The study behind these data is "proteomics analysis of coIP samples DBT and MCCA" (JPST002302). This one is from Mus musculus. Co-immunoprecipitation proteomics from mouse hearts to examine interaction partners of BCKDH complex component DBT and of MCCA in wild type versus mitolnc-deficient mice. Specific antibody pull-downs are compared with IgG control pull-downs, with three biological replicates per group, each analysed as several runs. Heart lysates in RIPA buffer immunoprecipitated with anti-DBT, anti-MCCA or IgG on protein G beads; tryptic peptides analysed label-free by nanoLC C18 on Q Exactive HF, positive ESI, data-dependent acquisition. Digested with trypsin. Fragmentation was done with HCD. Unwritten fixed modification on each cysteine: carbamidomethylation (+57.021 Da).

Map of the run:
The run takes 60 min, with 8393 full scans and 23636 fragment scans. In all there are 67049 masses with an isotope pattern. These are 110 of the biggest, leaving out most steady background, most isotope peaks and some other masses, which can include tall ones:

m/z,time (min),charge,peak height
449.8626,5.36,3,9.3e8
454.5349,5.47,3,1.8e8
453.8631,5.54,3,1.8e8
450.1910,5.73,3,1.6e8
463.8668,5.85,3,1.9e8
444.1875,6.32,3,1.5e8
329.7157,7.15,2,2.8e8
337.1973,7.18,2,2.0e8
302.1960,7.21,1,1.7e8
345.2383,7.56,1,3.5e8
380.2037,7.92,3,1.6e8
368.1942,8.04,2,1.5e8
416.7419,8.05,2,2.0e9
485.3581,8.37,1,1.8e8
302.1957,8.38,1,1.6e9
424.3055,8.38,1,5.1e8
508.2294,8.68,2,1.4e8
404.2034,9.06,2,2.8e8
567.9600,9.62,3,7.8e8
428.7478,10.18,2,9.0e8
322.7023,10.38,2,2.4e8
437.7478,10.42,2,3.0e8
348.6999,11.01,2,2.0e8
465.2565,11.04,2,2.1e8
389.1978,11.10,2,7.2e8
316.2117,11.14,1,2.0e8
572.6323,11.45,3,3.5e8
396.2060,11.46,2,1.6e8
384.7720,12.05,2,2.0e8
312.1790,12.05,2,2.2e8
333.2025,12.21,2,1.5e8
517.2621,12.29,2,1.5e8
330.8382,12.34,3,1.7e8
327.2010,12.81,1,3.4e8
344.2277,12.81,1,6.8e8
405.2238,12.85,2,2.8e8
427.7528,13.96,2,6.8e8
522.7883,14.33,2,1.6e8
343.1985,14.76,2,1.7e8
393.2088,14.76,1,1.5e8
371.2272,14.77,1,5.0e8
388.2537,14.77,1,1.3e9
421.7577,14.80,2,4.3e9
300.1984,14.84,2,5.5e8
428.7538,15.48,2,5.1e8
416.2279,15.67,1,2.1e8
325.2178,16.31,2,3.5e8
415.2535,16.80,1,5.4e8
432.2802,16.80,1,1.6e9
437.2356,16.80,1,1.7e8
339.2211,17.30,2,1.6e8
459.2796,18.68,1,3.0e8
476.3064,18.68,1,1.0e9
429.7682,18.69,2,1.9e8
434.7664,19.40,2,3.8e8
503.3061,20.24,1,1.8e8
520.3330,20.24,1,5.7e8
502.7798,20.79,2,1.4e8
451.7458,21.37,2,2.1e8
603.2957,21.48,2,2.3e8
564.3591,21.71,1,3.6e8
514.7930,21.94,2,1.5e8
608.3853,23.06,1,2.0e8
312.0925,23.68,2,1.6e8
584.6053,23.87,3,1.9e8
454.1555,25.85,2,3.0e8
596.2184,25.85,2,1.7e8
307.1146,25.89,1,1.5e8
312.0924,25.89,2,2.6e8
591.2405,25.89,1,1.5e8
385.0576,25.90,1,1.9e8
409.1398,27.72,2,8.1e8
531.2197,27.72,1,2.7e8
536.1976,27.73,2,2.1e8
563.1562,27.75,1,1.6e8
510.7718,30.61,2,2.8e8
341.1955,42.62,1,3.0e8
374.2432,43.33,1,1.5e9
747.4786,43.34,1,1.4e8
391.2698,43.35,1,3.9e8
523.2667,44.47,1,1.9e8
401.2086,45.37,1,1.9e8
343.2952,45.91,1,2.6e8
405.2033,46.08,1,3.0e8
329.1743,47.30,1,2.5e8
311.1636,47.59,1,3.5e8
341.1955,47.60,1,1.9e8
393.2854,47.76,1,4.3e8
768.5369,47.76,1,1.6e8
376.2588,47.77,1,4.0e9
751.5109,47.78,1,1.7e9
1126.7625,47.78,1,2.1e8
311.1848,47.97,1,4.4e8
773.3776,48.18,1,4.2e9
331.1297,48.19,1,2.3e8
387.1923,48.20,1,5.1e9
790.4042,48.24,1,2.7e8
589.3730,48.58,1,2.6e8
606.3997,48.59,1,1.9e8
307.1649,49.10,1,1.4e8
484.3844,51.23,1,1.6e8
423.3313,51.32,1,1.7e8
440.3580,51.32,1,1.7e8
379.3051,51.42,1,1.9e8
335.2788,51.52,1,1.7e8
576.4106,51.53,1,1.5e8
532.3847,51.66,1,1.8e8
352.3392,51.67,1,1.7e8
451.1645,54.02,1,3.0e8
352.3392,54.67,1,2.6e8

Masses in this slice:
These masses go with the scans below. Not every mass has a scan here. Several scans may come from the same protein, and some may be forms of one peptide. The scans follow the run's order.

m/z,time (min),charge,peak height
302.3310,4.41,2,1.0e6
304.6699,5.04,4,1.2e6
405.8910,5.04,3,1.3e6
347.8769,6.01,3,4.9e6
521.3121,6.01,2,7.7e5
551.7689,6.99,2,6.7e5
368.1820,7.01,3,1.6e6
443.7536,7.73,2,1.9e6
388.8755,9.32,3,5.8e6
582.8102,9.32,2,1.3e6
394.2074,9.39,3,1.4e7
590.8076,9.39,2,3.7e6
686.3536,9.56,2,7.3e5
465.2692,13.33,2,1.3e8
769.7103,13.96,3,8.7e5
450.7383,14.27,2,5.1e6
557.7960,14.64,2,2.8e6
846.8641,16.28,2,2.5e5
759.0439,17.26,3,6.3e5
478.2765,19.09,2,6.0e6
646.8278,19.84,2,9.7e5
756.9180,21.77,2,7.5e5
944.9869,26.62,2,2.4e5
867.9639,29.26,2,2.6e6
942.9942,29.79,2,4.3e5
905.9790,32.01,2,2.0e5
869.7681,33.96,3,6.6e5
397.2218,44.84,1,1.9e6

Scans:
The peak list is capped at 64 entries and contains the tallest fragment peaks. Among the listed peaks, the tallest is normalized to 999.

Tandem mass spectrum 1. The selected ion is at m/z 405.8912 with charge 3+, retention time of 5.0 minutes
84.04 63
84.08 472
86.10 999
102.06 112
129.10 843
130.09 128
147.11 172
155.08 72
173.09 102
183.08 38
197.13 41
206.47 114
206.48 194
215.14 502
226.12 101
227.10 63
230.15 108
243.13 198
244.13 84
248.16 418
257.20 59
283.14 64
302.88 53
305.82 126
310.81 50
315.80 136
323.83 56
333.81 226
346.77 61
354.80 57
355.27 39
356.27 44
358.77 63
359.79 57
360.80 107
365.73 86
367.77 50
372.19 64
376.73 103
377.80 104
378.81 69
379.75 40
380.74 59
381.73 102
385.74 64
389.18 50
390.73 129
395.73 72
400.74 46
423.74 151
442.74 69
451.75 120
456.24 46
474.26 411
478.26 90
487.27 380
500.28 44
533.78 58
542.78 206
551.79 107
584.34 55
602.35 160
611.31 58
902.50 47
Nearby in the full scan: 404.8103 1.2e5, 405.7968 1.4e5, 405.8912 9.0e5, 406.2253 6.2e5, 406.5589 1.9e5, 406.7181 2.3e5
Peak assignments: 147.11: y(1) +K, 248.16: y(2) +T, 474.26: y(4) +PE, 602.35: y(5) +K, 365.73: y(6) 2+ +K, 902.50: y(8) +GD, 451.75: y(8) 2+, 487.27: y(9) 2+ +A, 551.79: y(10) 2+ +E, 243.13: b(2) +LE, 129.10: y(1)-H2O, 130.09: y(1)-NH3, 230.15: y(2)-H2O, 456.24: y(4)-H2O, 584.34: y(5)-H2O, 442.74: y(8)-H2O 2+, 478.26: y(9)-H2O 2+, 542.78: y(10)-H2O 2+, 215.14: a(2), 227.10: internal PE, 244.13: internal DK, 257.20: internal KK, 372.19: internal AGDK, 84.04: Imm-E-H2O, 84.08: Imm-K-NH3, 86.10: Imm-L/I, 102.06: Imm-E
Hits: {"LEAGDKKPETK": 0.99}

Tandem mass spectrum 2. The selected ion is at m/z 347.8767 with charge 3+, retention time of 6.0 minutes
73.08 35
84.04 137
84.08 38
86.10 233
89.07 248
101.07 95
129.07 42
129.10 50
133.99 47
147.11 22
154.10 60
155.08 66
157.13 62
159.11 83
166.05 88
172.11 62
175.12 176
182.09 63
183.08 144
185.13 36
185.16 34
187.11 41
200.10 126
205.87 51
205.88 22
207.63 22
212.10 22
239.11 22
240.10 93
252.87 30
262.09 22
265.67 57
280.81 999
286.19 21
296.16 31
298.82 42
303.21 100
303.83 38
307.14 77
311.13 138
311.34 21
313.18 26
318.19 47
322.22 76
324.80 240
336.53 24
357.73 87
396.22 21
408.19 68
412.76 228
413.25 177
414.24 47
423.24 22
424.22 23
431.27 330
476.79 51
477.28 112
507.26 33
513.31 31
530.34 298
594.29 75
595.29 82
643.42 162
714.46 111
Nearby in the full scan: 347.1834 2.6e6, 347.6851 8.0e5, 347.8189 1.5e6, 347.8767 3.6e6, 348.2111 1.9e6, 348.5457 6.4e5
Peak assignments: 175.12: y(1) +R, 303.21: y(2) +K, 431.27: y(3) +Q, 530.34: y(4) +V, 265.67: y(4) 2+, 643.42: y(5) +L, 322.22: y(5) 2+, 714.46: y(6) +A, 357.73: y(6) 2+, 200.10: b(2) +AQ, 286.19: y(2)-NH3, 414.24: y(3)-NH3, 207.63: y(3)-NH3 2+, 513.31: y(4)-NH3, 413.25: y(7)-NH3 2+, 477.28: y(8)-NH3 2+, 182.09: b(2)-H2O, 183.08: b(2)-NH3, 311.13: b(3)-NH3, 172.11: a(2), 157.13: internal AL-CO, 185.13: internal AL, 313.18: internal QAL, 84.04: Imm-Q-NH3, 84.08: Imm-K-NH3, 86.10: Imm-L/I, 101.07: Imm-Q
Hits: {"AQQALVQKR": 0.99}

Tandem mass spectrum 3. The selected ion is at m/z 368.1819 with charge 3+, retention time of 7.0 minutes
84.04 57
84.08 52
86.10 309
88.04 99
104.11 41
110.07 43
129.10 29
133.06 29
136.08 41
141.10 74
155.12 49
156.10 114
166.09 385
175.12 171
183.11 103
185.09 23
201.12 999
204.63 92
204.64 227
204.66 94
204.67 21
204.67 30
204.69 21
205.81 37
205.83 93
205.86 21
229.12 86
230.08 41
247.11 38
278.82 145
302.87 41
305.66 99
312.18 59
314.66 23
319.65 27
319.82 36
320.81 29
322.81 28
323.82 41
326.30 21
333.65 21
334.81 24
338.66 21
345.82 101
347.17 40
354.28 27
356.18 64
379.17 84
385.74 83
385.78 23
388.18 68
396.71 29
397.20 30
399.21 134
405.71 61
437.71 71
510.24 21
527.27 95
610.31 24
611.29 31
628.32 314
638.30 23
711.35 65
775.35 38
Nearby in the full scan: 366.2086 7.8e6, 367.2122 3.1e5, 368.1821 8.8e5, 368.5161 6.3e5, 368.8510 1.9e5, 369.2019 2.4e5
Peak assignments: 175.12: y(1) +R, 312.18: y(2) +H, 399.21: y(3) +S, 527.27: y(4) +Q, 628.32: y(5) +T, 314.66: y(5) 2+, 775.35: y(6) +M(ox), 388.18: y(6) 2+, 437.71: y(7) 2+ +V, 229.12: b(2) +DI, 510.24: y(4)-NH3, 610.31: y(5)-H2O, 611.29: y(5)-NH3, 305.66: y(5)-H2O 2+, 711.35: y(6)-CH4SO, 356.18: y(6)-CH4SO 2+, 379.17: y(6)-H2O 2+, 405.71: y(7)-CH4SO 2+, 88.04: a(1), 201.12: a(2), 247.11: internal VM(ox), 84.04: Imm-Q-NH3, 86.10: Imm-L/I, 110.07: Imm-H
Hits: {"DIVM(ox)TQSHR": 0.99}

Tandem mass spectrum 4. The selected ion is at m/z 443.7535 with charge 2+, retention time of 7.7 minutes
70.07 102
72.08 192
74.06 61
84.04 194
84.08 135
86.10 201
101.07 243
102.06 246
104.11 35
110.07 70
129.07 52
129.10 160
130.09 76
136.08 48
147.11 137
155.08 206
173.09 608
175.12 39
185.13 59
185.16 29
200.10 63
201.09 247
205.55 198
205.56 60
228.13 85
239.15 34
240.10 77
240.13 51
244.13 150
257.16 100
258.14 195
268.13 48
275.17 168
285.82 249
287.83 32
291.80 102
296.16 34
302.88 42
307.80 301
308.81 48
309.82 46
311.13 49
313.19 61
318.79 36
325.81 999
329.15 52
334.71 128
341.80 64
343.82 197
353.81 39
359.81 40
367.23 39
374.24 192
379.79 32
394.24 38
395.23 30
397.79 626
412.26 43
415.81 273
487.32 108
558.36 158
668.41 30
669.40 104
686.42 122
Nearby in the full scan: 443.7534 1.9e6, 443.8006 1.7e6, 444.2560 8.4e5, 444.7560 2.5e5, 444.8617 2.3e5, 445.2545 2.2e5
Peak assignments: 147.11: y(1) +K, 275.17: y(2) +Q, 374.24: y(3) +V, 487.32: y(4) +L, 558.36: y(5) +A, 686.42: y(6) +Q, 201.09: b(2) +AQ(deam), 329.15: b(3) +Q, 129.10: y(1)-H2O, 130.09: y(1)-NH3, 257.16: y(2)-H2O, 258.14: y(2)-NH3, 669.40: y(6)-NH3, 311.13: b(3)-H2O, 173.09: a(2), 313.19: internal QAL, 412.26: internal QALV, 72.08: Imm-V, 84.04: Imm-Q-NH3, 84.08: Imm-K-NH3, 86.10: Imm-L/I, 101.07: Imm-Q
Hits: {"AQ(deam)QALVQK": 0.98}

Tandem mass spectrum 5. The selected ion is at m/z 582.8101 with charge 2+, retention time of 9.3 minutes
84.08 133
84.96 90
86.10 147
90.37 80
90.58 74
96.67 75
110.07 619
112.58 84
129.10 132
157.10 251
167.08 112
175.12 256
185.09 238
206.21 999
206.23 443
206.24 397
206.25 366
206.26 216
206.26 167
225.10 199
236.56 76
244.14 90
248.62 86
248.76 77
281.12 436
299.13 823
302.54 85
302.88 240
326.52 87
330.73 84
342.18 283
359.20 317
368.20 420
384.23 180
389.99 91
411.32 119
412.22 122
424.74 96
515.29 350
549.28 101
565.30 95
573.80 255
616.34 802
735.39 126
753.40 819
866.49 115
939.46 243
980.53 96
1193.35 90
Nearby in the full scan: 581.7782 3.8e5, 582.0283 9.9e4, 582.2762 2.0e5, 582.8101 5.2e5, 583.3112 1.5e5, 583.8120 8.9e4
Peak assignments: 175.12: y(1) +R, 359.20: y(3) +PS, 515.29: y(5) +GV, 616.34: y(6) +T, 753.40: y(7) +H, 866.49: y(8) +L, 980.53: y(9) +N, 185.09: b(2) +(+26)-AS, 299.13: b(3) +N, 412.22: b(4) +L, 549.28: b(5) +H, 244.14: y(2)-H2O, 342.18: y(3)-NH3, 735.39: y(7)-H2O, 368.20: y(7)-H2O 2+, 424.74: y(8)-H2O 2+, 167.08: b(2)-H2O, 281.12: b(3)-H2O, 157.10: a(2), 384.23: a(4), 573.80: parent-H2O 2+, 86.10: Imm-L/I, 110.07: Imm-H
Hits: {"(+26)-ASNLHTGVPSR": 0.90}

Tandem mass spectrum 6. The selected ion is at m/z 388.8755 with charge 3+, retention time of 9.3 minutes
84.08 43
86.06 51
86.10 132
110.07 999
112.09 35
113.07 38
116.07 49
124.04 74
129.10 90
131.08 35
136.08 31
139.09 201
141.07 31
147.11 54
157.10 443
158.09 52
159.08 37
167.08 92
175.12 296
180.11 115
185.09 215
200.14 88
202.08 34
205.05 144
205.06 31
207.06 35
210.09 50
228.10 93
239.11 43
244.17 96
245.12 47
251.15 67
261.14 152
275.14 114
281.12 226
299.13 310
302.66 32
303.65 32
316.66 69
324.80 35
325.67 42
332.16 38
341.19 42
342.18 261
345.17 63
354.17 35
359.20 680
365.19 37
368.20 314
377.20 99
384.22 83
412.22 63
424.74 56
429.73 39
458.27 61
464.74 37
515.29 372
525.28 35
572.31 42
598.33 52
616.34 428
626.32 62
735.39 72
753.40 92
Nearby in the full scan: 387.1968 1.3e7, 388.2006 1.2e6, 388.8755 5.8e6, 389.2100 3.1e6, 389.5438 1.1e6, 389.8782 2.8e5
Same neutral mass as scan 5, at another charge and at about the same time. Shared peaks include that scan's b(2), b(3), b(4), y(1), y(3), y(5), y(6) and y(7).
Peak assignments: 175.12: y(1) +R, 359.20: y(3) +PS, 180.11: y(3) 2+, 458.27: y(4) +V, 515.29: y(5) +G, 616.34: y(6) +T, 753.40: y(7) +H, 377.20: y(7) 2+, 185.09: b(2) +(+26)-AS, 299.13: b(3) +N, 412.22: b(4) +L, 275.14: b(5) 2+ +H, 325.67: b(6) 2+ +T, 354.17: b(7) 2+ +G, 158.09: y(1)-NH3, 245.12: y(2)-NH3, 341.19: y(3)-H2O, 342.18: y(3)-NH3, 598.33: y(6)-H2O, 735.39: y(7)-H2O, 368.20: y(7)-H2O 2+, 424.74: y(8)-H2O 2+, 525.28: y(10)-H2O 2+, 167.08: b(2)-H2O, 281.12: b(3)-H2O, 316.66: b(6)-H2O 2+, 345.17: b(7)-H2O 2+, 157.10: a(2), 384.22: a(4), 131.08: internal TG-CO, 141.07: internal TG-H2O, 159.08: internal TG, 202.08: internal SN, 239.11: internal HT, 251.15: internal LH, 365.19: internal NLH, 86.10: Imm-L/I, 110.07: Imm-H, 112.09: Imm-R-NH3
Hits: {"(+26)-ASNLHTGVPSR": 0.90}

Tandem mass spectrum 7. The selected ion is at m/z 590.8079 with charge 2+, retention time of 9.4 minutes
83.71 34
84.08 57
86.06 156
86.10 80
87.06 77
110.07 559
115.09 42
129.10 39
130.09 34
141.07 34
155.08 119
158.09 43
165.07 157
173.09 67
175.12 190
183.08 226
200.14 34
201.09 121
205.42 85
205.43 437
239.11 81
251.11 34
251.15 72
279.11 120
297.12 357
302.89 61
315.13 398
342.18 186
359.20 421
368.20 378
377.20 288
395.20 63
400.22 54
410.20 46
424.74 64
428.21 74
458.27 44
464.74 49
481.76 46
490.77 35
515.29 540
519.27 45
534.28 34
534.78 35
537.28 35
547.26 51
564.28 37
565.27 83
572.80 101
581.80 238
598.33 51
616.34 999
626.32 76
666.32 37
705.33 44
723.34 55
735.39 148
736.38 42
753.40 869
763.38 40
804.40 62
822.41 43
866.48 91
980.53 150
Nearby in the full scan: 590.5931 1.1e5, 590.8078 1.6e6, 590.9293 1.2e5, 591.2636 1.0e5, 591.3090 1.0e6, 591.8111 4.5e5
Compared with scan 5, the neutral mass is about 16.00 Da heavier. Shared peaks include scan 5's y(1), y(3), y(5), y(6), y(7), y(8) and y(9). Shifted by that mass: that scan's b(2) to 201.09, b(3) to 315.13, b(4) to 428.21, b(5) to 565.27.
Peak assignments: 175.12: y(1) +R, 359.20: y(3) +PS, 458.27: y(4) +V, 515.29: y(5) +G, 616.34: y(6) +T, 753.40: y(7) +H, 377.20: y(7) 2+, 866.48: y(8) +L, 980.53: y(9) +N, 490.77: y(9) 2+, 534.28: y(10) 2+ +S, 201.09: b(2) +(ac)-AS, 315.13: b(3) +N, 428.21: b(4) +L, 565.27: b(5) +H, 666.32: b(6) +T, 723.34: b(7) +G, 822.41: b(8) +V, 158.09: y(1)-NH3, 342.18: y(3)-NH3, 598.33: y(6)-H2O, 735.39: y(7)-H2O, 368.20: y(7)-H2O 2+, 424.74: y(8)-H2O 2+, 481.76: y(9)-H2O 2+, 183.08: b(2)-H2O, 297.12: b(3)-H2O, 410.20: b(4)-H2O, 547.26: b(5)-H2O, 705.33: b(7)-H2O, 804.40: b(8)-H2O, 86.06: a(1), 173.09: a(2), 400.22: a(4), 537.28: a(5), 581.80: parent-H2O 2+, 239.11: internal HT, 251.15: internal LH, 395.20: internal HTGV, 86.10: Imm-L/I, 87.06: Imm-N, 110.07: Imm-H, 534.78: y(10) 2+ iso1
Hits: {"(ac)-ASNLHTGVPSR": 0.90}

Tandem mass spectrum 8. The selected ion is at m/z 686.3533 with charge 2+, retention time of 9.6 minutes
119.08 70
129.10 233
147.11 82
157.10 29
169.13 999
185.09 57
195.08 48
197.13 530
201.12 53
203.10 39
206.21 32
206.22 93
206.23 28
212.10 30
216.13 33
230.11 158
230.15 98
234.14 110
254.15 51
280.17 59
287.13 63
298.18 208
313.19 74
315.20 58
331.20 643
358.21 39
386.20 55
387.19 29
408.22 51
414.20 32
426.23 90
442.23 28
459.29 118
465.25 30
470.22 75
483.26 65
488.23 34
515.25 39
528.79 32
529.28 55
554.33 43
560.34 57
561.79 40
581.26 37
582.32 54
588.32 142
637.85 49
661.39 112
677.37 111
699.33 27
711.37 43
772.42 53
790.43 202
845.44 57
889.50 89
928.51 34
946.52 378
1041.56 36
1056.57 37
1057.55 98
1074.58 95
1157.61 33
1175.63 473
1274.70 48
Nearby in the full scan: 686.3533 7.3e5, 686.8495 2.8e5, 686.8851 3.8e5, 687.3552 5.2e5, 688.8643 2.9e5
Peak assignments: 147.11: y(1) +K, 234.14: y(2) +S, 331.20: y(3) +P, 197.13: b(2) +PV, 298.18: b(3) +T, 426.23: b(4) +Q, 483.26: b(5) +G, 582.32: b(6) +V, 711.37: b(7) +E, 129.10: y(1)-H2O, 216.13: y(2)-H2O, 313.19: y(3)-H2O, 442.23: y(4)-NH3, 387.19: y(7)-NH3 2+, 280.17: b(3)-H2O, 408.22: b(4)-H2O, 465.25: b(5)-H2O, 169.13: a(2), 554.33: a(6), 157.10: internal GV, 185.09: internal PS, 201.12: internal VT, 203.10: internal TT, 212.10: internal TQ-H2O, 230.11: internal TQ, 287.13: internal TQG, 386.20: internal VTQG, 414.20: internal QGVE
Hits: {"PVTQGVETTQPSK": 0.90}

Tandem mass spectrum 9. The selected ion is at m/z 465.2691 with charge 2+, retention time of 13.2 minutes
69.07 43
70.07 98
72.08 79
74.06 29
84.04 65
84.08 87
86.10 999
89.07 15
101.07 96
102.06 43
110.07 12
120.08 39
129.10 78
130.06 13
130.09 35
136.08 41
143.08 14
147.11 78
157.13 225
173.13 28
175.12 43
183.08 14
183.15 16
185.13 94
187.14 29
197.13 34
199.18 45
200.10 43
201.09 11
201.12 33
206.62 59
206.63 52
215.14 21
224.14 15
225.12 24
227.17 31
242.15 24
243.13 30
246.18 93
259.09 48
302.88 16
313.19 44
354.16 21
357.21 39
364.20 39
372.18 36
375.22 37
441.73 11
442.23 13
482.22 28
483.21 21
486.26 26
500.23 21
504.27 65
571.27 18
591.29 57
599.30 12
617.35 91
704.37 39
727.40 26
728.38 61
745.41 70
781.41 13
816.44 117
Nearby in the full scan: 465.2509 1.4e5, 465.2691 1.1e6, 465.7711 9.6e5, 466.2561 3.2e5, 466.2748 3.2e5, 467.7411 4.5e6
Peak assignments: 147.11: y(1) +K, 246.18: y(2) +V, 375.22: y(3) +E, 504.27: y(4) +E, 617.35: y(5) +L, 745.41: y(6) +Q, 816.44: y(7) +A, 185.13: b(2) +IA, 313.19: b(3) +Q, 129.10: y(1)-H2O, 130.09: y(1)-NH3, 357.21: y(3)-H2O, 486.26: y(4)-H2O, 727.40: y(6)-H2O, 728.38: y(6)-NH3, 364.20: y(6)-H2O 2+, 157.13: a(2), 200.10: internal AQ, 215.14: internal LE-CO, 225.12: internal LE-H2O, 242.15: internal QL, 243.13: internal LE, 259.09: internal EE, 354.16: internal LEE-H2O, 372.18: internal LEE, 442.23: internal AQLE, 500.23: internal QLEE, 72.08: Imm-V, 84.04: Imm-E-H2O, 84.08: Imm-K-NH3, 86.10: Imm-L/I, 101.07: Imm-Q, 102.06: Imm-E
Hits: {"IAQLEEVK": 0.99}

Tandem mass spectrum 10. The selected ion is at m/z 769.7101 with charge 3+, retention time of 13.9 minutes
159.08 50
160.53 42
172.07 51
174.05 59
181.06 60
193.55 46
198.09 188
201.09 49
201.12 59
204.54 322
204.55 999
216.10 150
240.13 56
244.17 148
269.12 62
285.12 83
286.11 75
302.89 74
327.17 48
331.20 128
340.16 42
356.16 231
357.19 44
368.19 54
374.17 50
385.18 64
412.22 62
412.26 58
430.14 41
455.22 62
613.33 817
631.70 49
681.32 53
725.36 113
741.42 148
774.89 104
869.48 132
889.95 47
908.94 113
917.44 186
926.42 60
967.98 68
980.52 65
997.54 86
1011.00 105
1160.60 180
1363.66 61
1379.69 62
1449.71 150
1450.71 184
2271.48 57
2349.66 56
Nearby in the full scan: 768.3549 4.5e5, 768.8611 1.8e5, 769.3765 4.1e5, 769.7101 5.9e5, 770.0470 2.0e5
Peak assignments: 244.17: y(2) +PK, 331.20: y(3) +S, 613.33: y(6) +PGQ, 741.42: y(7) +K, 869.48: y(8) +Q, 997.54: y(9) +Q, 1160.60: y(10) +Y, 1449.71: y(12) +AW(diox), 725.36: y(12) 2+, 774.89: y(13) 2+ +V, 1011.00: y(18) 2+, 159.08: b(2) +AS, 980.52: y(9)-NH3, 681.32: y(11)-NH3 2+, 269.12: b(3)-H2O, 1450.71: y(12) iso1
Hits: {"ASQNVGSDVAW(diox)YQQKPGQSPK": 0.90}

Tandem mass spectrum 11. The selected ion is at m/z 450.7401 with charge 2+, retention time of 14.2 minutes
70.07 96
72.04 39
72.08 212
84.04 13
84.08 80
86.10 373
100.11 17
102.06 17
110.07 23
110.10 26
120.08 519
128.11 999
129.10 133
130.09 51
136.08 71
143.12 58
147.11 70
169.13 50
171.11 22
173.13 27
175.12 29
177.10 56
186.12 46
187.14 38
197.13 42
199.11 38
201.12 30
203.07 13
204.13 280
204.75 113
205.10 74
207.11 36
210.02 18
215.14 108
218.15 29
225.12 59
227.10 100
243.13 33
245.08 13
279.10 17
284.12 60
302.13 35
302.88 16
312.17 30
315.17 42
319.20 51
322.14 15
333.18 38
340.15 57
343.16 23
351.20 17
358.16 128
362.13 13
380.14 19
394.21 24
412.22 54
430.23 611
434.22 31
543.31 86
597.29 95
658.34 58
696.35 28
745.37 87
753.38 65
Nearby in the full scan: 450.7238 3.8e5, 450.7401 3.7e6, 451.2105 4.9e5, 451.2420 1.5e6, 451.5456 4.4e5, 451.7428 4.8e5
Peak assignments: 147.11: y(1) +K, 204.13: y(2) +G, 333.18: y(3) +E, 430.23: y(4) +P, 543.31: y(5) +I, 658.34: y(6) +D, 745.37: y(7) +S, 243.13: b(2) +(ac)-LS, 358.16: b(3) +D, 129.10: y(1)-H2O, 130.09: y(1)-NH3, 186.12: y(2)-H2O, 315.17: y(3)-H2O, 412.22: y(4)-H2O, 225.12: b(2)-H2O, 340.15: b(3)-H2O, 128.11: a(1), 215.14: a(2), 199.11: internal PE-CO, 203.07: internal SD, 227.10: internal PE, 284.12: internal PEG, 70.07: Imm-P, 84.04: Imm-E-H2O, 84.08: Imm-K-NH3, 86.10: Imm-L/I, 102.06: Imm-E
Hits: {"(ac)-LSDIPEGK": 0.90}

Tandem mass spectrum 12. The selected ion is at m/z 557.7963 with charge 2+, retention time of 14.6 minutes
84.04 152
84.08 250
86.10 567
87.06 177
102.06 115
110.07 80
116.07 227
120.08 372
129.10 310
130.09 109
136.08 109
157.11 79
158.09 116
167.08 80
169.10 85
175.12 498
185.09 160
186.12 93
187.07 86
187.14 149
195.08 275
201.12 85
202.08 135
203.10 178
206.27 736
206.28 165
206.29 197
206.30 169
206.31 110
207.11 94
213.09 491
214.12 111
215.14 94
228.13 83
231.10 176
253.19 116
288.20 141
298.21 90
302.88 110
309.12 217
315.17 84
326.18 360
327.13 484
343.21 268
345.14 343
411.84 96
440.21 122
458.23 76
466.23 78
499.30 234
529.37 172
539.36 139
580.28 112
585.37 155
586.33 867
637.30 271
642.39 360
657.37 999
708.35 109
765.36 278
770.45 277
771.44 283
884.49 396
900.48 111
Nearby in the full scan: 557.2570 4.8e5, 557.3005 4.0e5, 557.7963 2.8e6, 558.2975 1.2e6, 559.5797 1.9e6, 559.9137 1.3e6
Peak assignments: 175.12: y(1) +R, 343.21: y(3) +PA, 499.30: y(5) +GV, 586.33: y(6) +S, 657.37: y(7) +A, 770.45: y(8) +L, 884.49: y(9) +N, 231.10: b(2) +(ac)-TS, 345.14: b(3) +N, 458.23: b(4) +L, 157.11: y(1)-H2O, 158.09: y(1)-NH3, 326.18: y(3)-NH3, 213.09: b(2)-H2O, 327.13: b(3)-H2O, 440.21: b(4)-H2O, 116.07: a(1), 203.10: a(2), 169.10: internal PA, 202.08: internal SN, 228.13: internal NL, 315.17: internal SNL, 86.10: Imm-L/I, 87.06: Imm-N
Hits: {"(ac)-TSNLASGVPAR": 0.80, "another sequence or form": 0.20}

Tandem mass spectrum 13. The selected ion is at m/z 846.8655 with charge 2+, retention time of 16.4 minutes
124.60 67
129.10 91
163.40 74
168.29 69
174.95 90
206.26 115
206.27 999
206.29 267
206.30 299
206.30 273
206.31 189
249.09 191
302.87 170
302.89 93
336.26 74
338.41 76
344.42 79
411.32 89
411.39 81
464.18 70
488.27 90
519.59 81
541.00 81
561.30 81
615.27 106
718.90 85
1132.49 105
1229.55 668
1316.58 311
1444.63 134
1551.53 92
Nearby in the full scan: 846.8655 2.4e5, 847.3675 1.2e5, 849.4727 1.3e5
Peak assignments: 561.30: y(5), 1132.49: y(10), 1229.55: y(11) +P, 615.27: y(11) 2+, 1316.58: y(12) +S, 1444.63: y(13) +Q, 249.09: b(2) +M(ox)T, 464.18: b(4) +QS
Hits: {"M(ox)TQSPSSM(diox)YASLGER": 0.40, "another sequence or form": 0.60}

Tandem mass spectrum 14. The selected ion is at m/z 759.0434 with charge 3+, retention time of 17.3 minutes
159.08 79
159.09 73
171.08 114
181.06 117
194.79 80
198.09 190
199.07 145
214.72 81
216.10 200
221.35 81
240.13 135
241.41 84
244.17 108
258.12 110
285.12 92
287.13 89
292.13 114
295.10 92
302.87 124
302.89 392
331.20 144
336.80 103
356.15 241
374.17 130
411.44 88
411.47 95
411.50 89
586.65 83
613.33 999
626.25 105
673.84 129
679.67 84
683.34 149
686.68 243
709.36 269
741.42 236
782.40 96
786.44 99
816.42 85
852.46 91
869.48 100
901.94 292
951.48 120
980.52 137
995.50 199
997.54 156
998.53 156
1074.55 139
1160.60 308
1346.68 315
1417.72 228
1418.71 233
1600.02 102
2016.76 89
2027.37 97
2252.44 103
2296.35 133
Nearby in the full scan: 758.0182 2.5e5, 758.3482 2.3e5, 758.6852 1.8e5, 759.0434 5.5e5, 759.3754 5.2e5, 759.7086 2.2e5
Relative to scan 10, this peptide measures about 32.00 Da lighter. Shared peaks include that scan's b(2), y(2), y(3), y(6), y(7), y(8), y(9) and y(10). Moved by the same mass, divided by the ion's charge: scan 10's y(12) to 1417.72, y(12) 2+ to 709.36.
Peak assignments: 244.17: y(2) +PK, 331.20: y(3) +S, 613.33: y(6) +PGQ, 741.42: y(7) +K, 869.48: y(8) +Q, 997.54: y(9) +Q, 1160.60: y(10) +Y, 1346.68: y(11) +W, 673.84: y(11) 2+, 1417.72: y(12) +A, 709.36: y(12) 2+, 816.42: y(14) 2+ +DV, 159.08: b(2) +AS, 287.13: b(3) +Q, 852.46: y(8)-NH3, 980.52: y(9)-NH3, 159.09: Imm-W, 1418.71: y(12) iso1
Hits: {"ASQNVGSDVAWYQQKPGQSPK": 0.99}

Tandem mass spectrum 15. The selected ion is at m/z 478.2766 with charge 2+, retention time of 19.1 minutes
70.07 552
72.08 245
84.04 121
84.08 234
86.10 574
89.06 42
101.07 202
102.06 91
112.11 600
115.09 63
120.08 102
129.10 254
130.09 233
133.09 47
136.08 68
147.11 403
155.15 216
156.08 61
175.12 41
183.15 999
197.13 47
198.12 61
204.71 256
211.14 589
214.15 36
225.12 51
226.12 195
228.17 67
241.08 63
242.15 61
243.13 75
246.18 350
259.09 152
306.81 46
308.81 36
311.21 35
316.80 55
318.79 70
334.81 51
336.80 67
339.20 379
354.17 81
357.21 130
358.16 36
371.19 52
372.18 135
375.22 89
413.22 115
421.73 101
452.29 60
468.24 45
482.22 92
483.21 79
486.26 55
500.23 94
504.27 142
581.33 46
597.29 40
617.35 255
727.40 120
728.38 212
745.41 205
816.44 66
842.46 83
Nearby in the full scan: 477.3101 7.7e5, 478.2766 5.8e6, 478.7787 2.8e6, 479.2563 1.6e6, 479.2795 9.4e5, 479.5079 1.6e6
Relative to scan 9, this peptide measures about 26.01 Da heavier. Shared peaks include that scan's y(1), y(2), y(3), y(4), y(5), y(6) and y(7). Moved by the same mass: that scan's b(2) to 211.14, b(3) to 339.20.
Peak assignments: 147.11: y(1) +K, 246.18: y(2) +V, 375.22: y(3) +E, 504.27: y(4) +E, 617.35: y(5) +L, 745.41: y(6) +Q, 816.44: y(7) +A, 211.14: b(2) +(+26)-IA, 339.20: b(3) +Q, 452.29: b(4) +L, 129.10: y(1)-H2O, 130.09: y(1)-NH3, 228.17: y(2)-H2O, 357.21: y(3)-H2O, 486.26: y(4)-H2O, 727.40: y(6)-H2O, 728.38: y(6)-NH3, 112.11: a(1), 183.15: a(2), 311.21: a(3), 214.15: internal QL-CO, 225.12: internal LE-H2O, 241.08: internal EE-H2O, 242.15: internal QL, 243.13: internal LE, 259.09: internal EE, 354.17: internal LEE-H2O, 358.16: internal EEV, 371.19: internal QLE, 372.18: internal LEE, 500.23: internal QLEE, 72.08: Imm-V, 84.04: Imm-E-H2O, 84.08: Imm-K-NH3, 86.10: Imm-L/I, 101.07: Imm-Q, 102.06: Imm-E
Hits: {"(+26)-IAQLEEVK": 0.90}

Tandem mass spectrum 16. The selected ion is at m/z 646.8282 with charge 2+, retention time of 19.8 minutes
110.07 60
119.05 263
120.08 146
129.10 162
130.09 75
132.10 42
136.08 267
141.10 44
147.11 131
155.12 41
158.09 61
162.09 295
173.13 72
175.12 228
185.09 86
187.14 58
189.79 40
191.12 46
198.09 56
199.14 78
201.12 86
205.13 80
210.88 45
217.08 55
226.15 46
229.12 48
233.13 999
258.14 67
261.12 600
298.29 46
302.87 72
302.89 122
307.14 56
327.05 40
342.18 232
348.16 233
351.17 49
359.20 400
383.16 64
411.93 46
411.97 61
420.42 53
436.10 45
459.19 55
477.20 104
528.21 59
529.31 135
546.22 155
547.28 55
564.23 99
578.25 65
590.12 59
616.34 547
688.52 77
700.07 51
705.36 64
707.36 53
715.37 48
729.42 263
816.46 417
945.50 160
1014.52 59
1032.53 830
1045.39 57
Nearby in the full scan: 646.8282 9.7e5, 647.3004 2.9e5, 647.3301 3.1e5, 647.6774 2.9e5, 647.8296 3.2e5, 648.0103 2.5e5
Peak assignments: 175.12: y(1) +R, 359.20: y(3) +PS, 529.31: y(5) +GI, 616.34: y(6) +S, 729.42: y(7) +I, 816.46: y(8) +S, 945.50: y(9) +E, 1032.53: y(10) +S, 261.12: b(2) +(+26)-YA, 348.16: b(3) +S, 477.20: b(4) +E, 564.23: b(5) +S, 158.09: y(1)-NH3, 342.18: y(3)-NH3, 1014.52: y(10)-H2O, 459.19: b(4)-H2O, 546.22: b(5)-H2O, 162.09: a(1), 233.13: a(2), 173.13: internal SI-CO, 185.09: internal PS, 201.12: internal SI, 217.08: internal SE, 258.14: internal ISG, 136.08: Imm-Y
Hits: {"(+26)-YASESISGIPSR": 0.80, "another sequence or form": 0.20}

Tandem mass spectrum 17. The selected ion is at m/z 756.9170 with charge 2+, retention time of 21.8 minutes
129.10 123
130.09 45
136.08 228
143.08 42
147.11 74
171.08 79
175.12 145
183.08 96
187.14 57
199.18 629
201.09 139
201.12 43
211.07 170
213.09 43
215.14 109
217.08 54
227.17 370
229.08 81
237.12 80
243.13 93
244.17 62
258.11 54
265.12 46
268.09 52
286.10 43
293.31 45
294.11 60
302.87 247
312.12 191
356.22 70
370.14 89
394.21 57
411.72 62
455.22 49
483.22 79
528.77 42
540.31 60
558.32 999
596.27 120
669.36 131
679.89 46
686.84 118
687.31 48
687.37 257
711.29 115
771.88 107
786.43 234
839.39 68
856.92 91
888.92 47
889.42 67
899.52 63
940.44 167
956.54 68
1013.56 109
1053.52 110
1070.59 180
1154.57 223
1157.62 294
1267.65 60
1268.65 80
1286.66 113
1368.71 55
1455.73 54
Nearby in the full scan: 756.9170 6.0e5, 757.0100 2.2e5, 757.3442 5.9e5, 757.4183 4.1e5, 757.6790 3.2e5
Peak assignments: 147.11: y(1) +K, 558.32: y(6), 687.37: y(7) +Q(deam), 786.43: y(8) +V, 899.52: y(9) +L, 956.54: y(10) +G, 1013.56: y(11) +G, 1070.59: y(12) +G, 1157.62: y(13) +S, 1286.66: y(14) +E, 227.17: b(2) +LL, 356.22: b(3) +E, 129.10: y(1)-H2O, 130.09: y(1)-NH3, 540.31: y(6)-H2O, 669.36: y(7)-H2O, 1268.65: y(14)-H2O, 199.18: a(2), 201.12: internal SL, 215.14: internal LE-CO, 217.08: internal ES, 243.13: internal LE
Hits: {"LLESGGGLVQ(deam)PGGSLK": 0.99}

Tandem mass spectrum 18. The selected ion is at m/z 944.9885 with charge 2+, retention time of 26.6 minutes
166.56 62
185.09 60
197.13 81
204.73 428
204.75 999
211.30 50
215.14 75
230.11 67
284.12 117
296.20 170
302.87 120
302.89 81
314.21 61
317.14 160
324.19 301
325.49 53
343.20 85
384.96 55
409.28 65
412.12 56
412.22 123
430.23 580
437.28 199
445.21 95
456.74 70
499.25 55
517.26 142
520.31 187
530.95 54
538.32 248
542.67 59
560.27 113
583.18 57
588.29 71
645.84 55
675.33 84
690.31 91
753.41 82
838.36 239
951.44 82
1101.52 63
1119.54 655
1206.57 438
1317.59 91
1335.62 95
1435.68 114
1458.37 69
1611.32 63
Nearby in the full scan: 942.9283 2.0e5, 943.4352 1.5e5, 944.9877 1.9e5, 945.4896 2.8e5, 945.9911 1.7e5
Peak assignments: 430.23: y(4), 517.26: y(5) +S, 588.29: y(6) +A, 675.33: y(7) +S, 838.36: y(8) +M(diox), 951.44: y(9) +I, 1119.54: y(11) +PA, 560.27: y(11) 2+, 1206.57: y(12) +S, 1435.68: y(14) +TQ, 412.22: y(4)-H2O, 499.25: y(5)-H2O, 1101.52: y(11)-H2O, 1317.59: y(13)-NH3, 324.19: b(3)-NH3, 437.28: b(4)-NH3, 538.32: b(5)-NH3, 753.41: b(7)-NH3, 185.09: internal SP, 197.13: internal LT-H2O, 215.14: internal LT, 230.11: internal TQ, 284.12: internal PGE, 296.20: internal VLT-H2O, 314.21: internal VLT, 317.14: internal TQS, 343.20: internal LTQ, 445.21: internal PAIM(diox)
Hits: {"QIVLTQSPAIM(diox)SASPGEK": 0.45, "QIVLTQSPALM(diox)SASPGEK": 0.45}
Mass alone cannot separate the I and L versions.

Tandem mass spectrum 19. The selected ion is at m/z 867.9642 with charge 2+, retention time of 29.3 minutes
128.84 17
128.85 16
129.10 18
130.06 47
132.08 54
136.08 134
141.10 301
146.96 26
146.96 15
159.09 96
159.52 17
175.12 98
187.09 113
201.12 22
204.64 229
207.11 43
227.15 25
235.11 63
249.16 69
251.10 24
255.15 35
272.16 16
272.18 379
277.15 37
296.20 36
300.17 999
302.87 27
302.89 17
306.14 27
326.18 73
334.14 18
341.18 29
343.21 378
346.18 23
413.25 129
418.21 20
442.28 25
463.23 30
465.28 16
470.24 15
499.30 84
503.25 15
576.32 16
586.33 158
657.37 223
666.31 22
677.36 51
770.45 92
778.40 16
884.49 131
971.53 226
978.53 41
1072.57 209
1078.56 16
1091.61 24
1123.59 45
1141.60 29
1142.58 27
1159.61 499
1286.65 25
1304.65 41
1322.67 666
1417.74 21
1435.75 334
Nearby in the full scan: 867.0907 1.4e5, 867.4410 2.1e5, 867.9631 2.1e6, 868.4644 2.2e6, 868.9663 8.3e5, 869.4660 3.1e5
Peak assignments: 175.12: y(1) +R, 343.21: y(3) +PA, 442.28: y(4) +V, 499.30: y(5) +G, 586.33: y(6) +S, 657.37: y(7) +A, 770.45: y(8) +L, 884.49: y(9) +N, 971.53: y(10) +S, 1072.57: y(11) +T, 1159.61: y(12) +S, 1322.67: y(13) +Y, 1435.75: y(14) +I, 300.17: b(2) +LW, 413.25: b(3) +I, 576.32: b(4) +Y, 1078.56: b(9), 326.18: y(3)-NH3, 1141.60: y(12)-H2O, 1142.58: y(12)-NH3, 1304.65: y(13)-H2O, 1417.74: y(14)-H2O, 272.18: a(2), 249.16: internal IY-CO, 251.10: internal YS, 272.16: internal LAS, 277.15: internal IY, 341.18: internal SGVP, 463.23: internal WIY, 136.08: Imm-Y, 159.09: Imm-W
Hits: {"LWIYSTSNLASGVPAR": 0.99}

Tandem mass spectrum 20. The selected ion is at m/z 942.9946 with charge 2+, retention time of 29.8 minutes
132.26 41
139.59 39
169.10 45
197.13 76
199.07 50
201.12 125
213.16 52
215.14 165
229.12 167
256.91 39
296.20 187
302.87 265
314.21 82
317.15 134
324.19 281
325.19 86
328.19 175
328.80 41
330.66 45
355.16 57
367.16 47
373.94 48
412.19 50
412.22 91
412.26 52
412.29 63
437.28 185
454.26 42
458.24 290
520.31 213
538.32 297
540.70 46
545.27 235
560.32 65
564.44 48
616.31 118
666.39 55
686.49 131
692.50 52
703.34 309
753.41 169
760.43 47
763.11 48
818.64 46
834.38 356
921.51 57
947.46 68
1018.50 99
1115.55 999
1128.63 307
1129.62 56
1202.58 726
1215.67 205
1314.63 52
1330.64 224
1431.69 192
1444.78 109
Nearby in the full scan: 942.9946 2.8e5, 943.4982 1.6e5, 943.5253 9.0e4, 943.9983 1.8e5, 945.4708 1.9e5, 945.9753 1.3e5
Peak assignments: 545.27: y(5), 616.31: y(6) +A, 703.34: y(7) +S, 834.38: y(8) +M, 947.46: y(9) +I, 1018.50: y(10) +A, 1115.55: y(11) +P, 1202.58: y(12) +S, 1330.64: y(13) +Q, 1431.69: y(14) +T, 412.22: y(4)-H2O, 324.19: b(3)-NH3, 437.28: b(4)-NH3, 538.32: b(5)-NH3, 666.39: b(6)-NH3, 753.41: b(7)-NH3, 921.51: b(9)-NH3, 169.10: internal PA
Hits: {"QIVLTQSPAIMSAS(fo)PGEK": 0.40, "QIVLTQSPALMSAS(fo)PGEK": 0.40, "another sequence or form": 0.20}
Mass alone cannot separate the I and L versions.

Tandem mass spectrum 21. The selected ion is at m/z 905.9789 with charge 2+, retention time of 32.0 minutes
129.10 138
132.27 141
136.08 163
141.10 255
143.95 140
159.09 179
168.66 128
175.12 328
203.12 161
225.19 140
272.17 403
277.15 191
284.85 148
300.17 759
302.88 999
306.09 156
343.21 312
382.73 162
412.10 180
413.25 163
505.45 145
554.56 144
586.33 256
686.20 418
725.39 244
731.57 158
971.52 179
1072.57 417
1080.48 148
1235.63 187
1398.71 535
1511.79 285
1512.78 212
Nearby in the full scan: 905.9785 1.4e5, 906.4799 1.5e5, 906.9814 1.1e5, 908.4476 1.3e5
Peak assignments: 175.12: y(1) +R, 343.21: y(3) +PA, 586.33: y(6) +SGV, 971.52: y(10), 1072.57: y(11) +T, 1235.63: y(12) +Y, 1398.71: y(13) +Y, 1511.79: y(14) +I, 300.17: b(2) +LW, 413.25: b(3) +I, 272.17: a(2), 277.15: internal IY, 136.08: Imm-Y, 159.09: Imm-W
Hits: {"LWIYYTSNLASGVPAR": 0.75, "another sequence or form": 0.25}

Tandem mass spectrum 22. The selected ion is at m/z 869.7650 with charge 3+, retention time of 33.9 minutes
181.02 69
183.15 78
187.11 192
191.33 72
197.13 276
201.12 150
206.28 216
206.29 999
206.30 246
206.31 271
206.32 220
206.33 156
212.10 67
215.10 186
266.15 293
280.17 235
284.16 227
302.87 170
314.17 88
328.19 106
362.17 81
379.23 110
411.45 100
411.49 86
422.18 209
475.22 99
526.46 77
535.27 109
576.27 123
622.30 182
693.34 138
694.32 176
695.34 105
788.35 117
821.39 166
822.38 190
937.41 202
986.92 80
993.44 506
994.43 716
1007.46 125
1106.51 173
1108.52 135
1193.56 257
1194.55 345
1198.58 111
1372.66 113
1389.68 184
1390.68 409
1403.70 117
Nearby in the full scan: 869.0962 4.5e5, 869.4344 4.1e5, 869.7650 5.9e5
Peak assignments: 422.18: y(3) +SCR, 535.27: y(4) +I, 622.30: y(5) +S, 693.34: y(6) +A, 821.39: y(7) +Q, 993.44: y(9) +GD, 1106.51: y(10) +L, 1193.56: y(11) +S, 1389.68: y(13) +PV, 695.34: y(13) 2+, 1372.66: y(13)-NH3, 266.15: internal PVS-H2O, 284.16: internal PVS, 1194.55: y(11) iso1
Hits: {"DFLMAQ(deam)TPLSLPVSLGDQASISCR": 0.75, "DFLMAQTPLSLPVSLGDQASISCR selected as M+1": 0.10}
The 1 Da shift has two readings: isotope or deamidation.

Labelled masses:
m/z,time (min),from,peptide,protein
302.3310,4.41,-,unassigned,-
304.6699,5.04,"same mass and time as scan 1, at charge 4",LEAGDKKPETK,Ndufs3
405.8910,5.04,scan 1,LEAGDKKPETK,Ndufs3
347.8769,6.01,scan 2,AQQALVQKR,Atp5pb
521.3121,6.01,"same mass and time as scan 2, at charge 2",AQQALVQKR,Atp5pb
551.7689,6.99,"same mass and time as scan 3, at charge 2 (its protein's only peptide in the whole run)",DIVM(ox)TQSHR,V(Kappa) gene product (A2NUE7) (rests on one peptide)
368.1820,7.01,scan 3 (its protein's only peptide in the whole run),DIVM(ox)TQSHR,V(Kappa) gene product (A2NUE7) (rests on one peptide)
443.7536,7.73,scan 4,AQ(deam)QALVQK,Atp5pb
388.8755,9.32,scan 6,(+26)-ASNLHTGVPSR,Igkv15-103
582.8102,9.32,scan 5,(+26)-ASNLHTGVPSR,Igkv15-103
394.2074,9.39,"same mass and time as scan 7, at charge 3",(ac)-ASNLHTGVPSR,Igkv15-103
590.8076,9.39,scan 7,(ac)-ASNLHTGVPSR,Igkv15-103
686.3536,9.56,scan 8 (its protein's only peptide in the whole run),PVTQGVETTQPSK,Igl (rests on one peptide)
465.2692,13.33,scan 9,IAQLEEVK,Atp5pb
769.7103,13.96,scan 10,ASQNVGSDVAW(diox)YQQKPGQSPK,Anti-HIV fusion peptide monocolonal anitbody light chain vFP5.01 (A0A2S0DFH5)
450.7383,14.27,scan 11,(ac)-LSDIPEGK,Uqcrfs1
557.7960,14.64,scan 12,(ac)-TSNLASGVPAR (uncertain),"Anti-VIPase light chain variable region (Q8K1F2), if the peptide is right"
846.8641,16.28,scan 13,M(ox)TQSPSSM(diox)YASLGER (only a guess),"Anti-colorectal carcinoma light chain (Q7TS98), if the peptide is right"
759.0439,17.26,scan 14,ASQNVGSDVAWYQQKPGQSPK,Anti-HIV fusion peptide monocolonal anitbody light chain vFP5.01 (A0A2S0DFH5)
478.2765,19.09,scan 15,(+26)-IAQLEEVK,Atp5pb
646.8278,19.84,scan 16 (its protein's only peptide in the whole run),(+26)-YASESISGIPSR (uncertain),"Igkv5-48, if the peptide is right (rests on one peptide)"
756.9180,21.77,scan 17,LLESGGGLVQ(deam)PGGSLK,Igh
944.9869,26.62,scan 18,QIVLTQSPAIM(diox)SASPGEK (I or L uncertain),a variant or close relative of Anti-VIPase light chain variable region (Q8K1F2)
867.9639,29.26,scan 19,LWIYSTSNLASGVPAR,Anti-VIPase light chain variable region (Q8K1F2)
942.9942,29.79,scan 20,QIVLTQSPAIMSAS(fo)PGEK (only a guess),"a variant or close relative of Anti-VIPase light chain variable region (Q8K1F2), if the peptide is right"
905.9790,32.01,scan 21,LWIYYTSNLASGVPAR (uncertain),-
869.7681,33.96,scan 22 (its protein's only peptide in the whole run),DFLMAQ(deam)TPLSLPVSLGDQASISCR (uncertain),Anti-HIV fusion peptide monocolonal anitbody light chain vFP1.01 (A0A2S0DFH6) (rests on one peptide)
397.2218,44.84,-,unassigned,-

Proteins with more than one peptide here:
- Scans 2, 4, 9 and 15: 3 peptides of ATP synthase peripheral stalk subunit b, mitochondrial (Atp5pb, Q9CQQ7). These scans cover residues 132-139 and 155-163 of its 256 residues.
- Scans 18 and 19: 2 peptides of Anti-VIPase light chain variable region (Q8K1F2) or of its close relatives. Scans 12 and 20 may belong here too.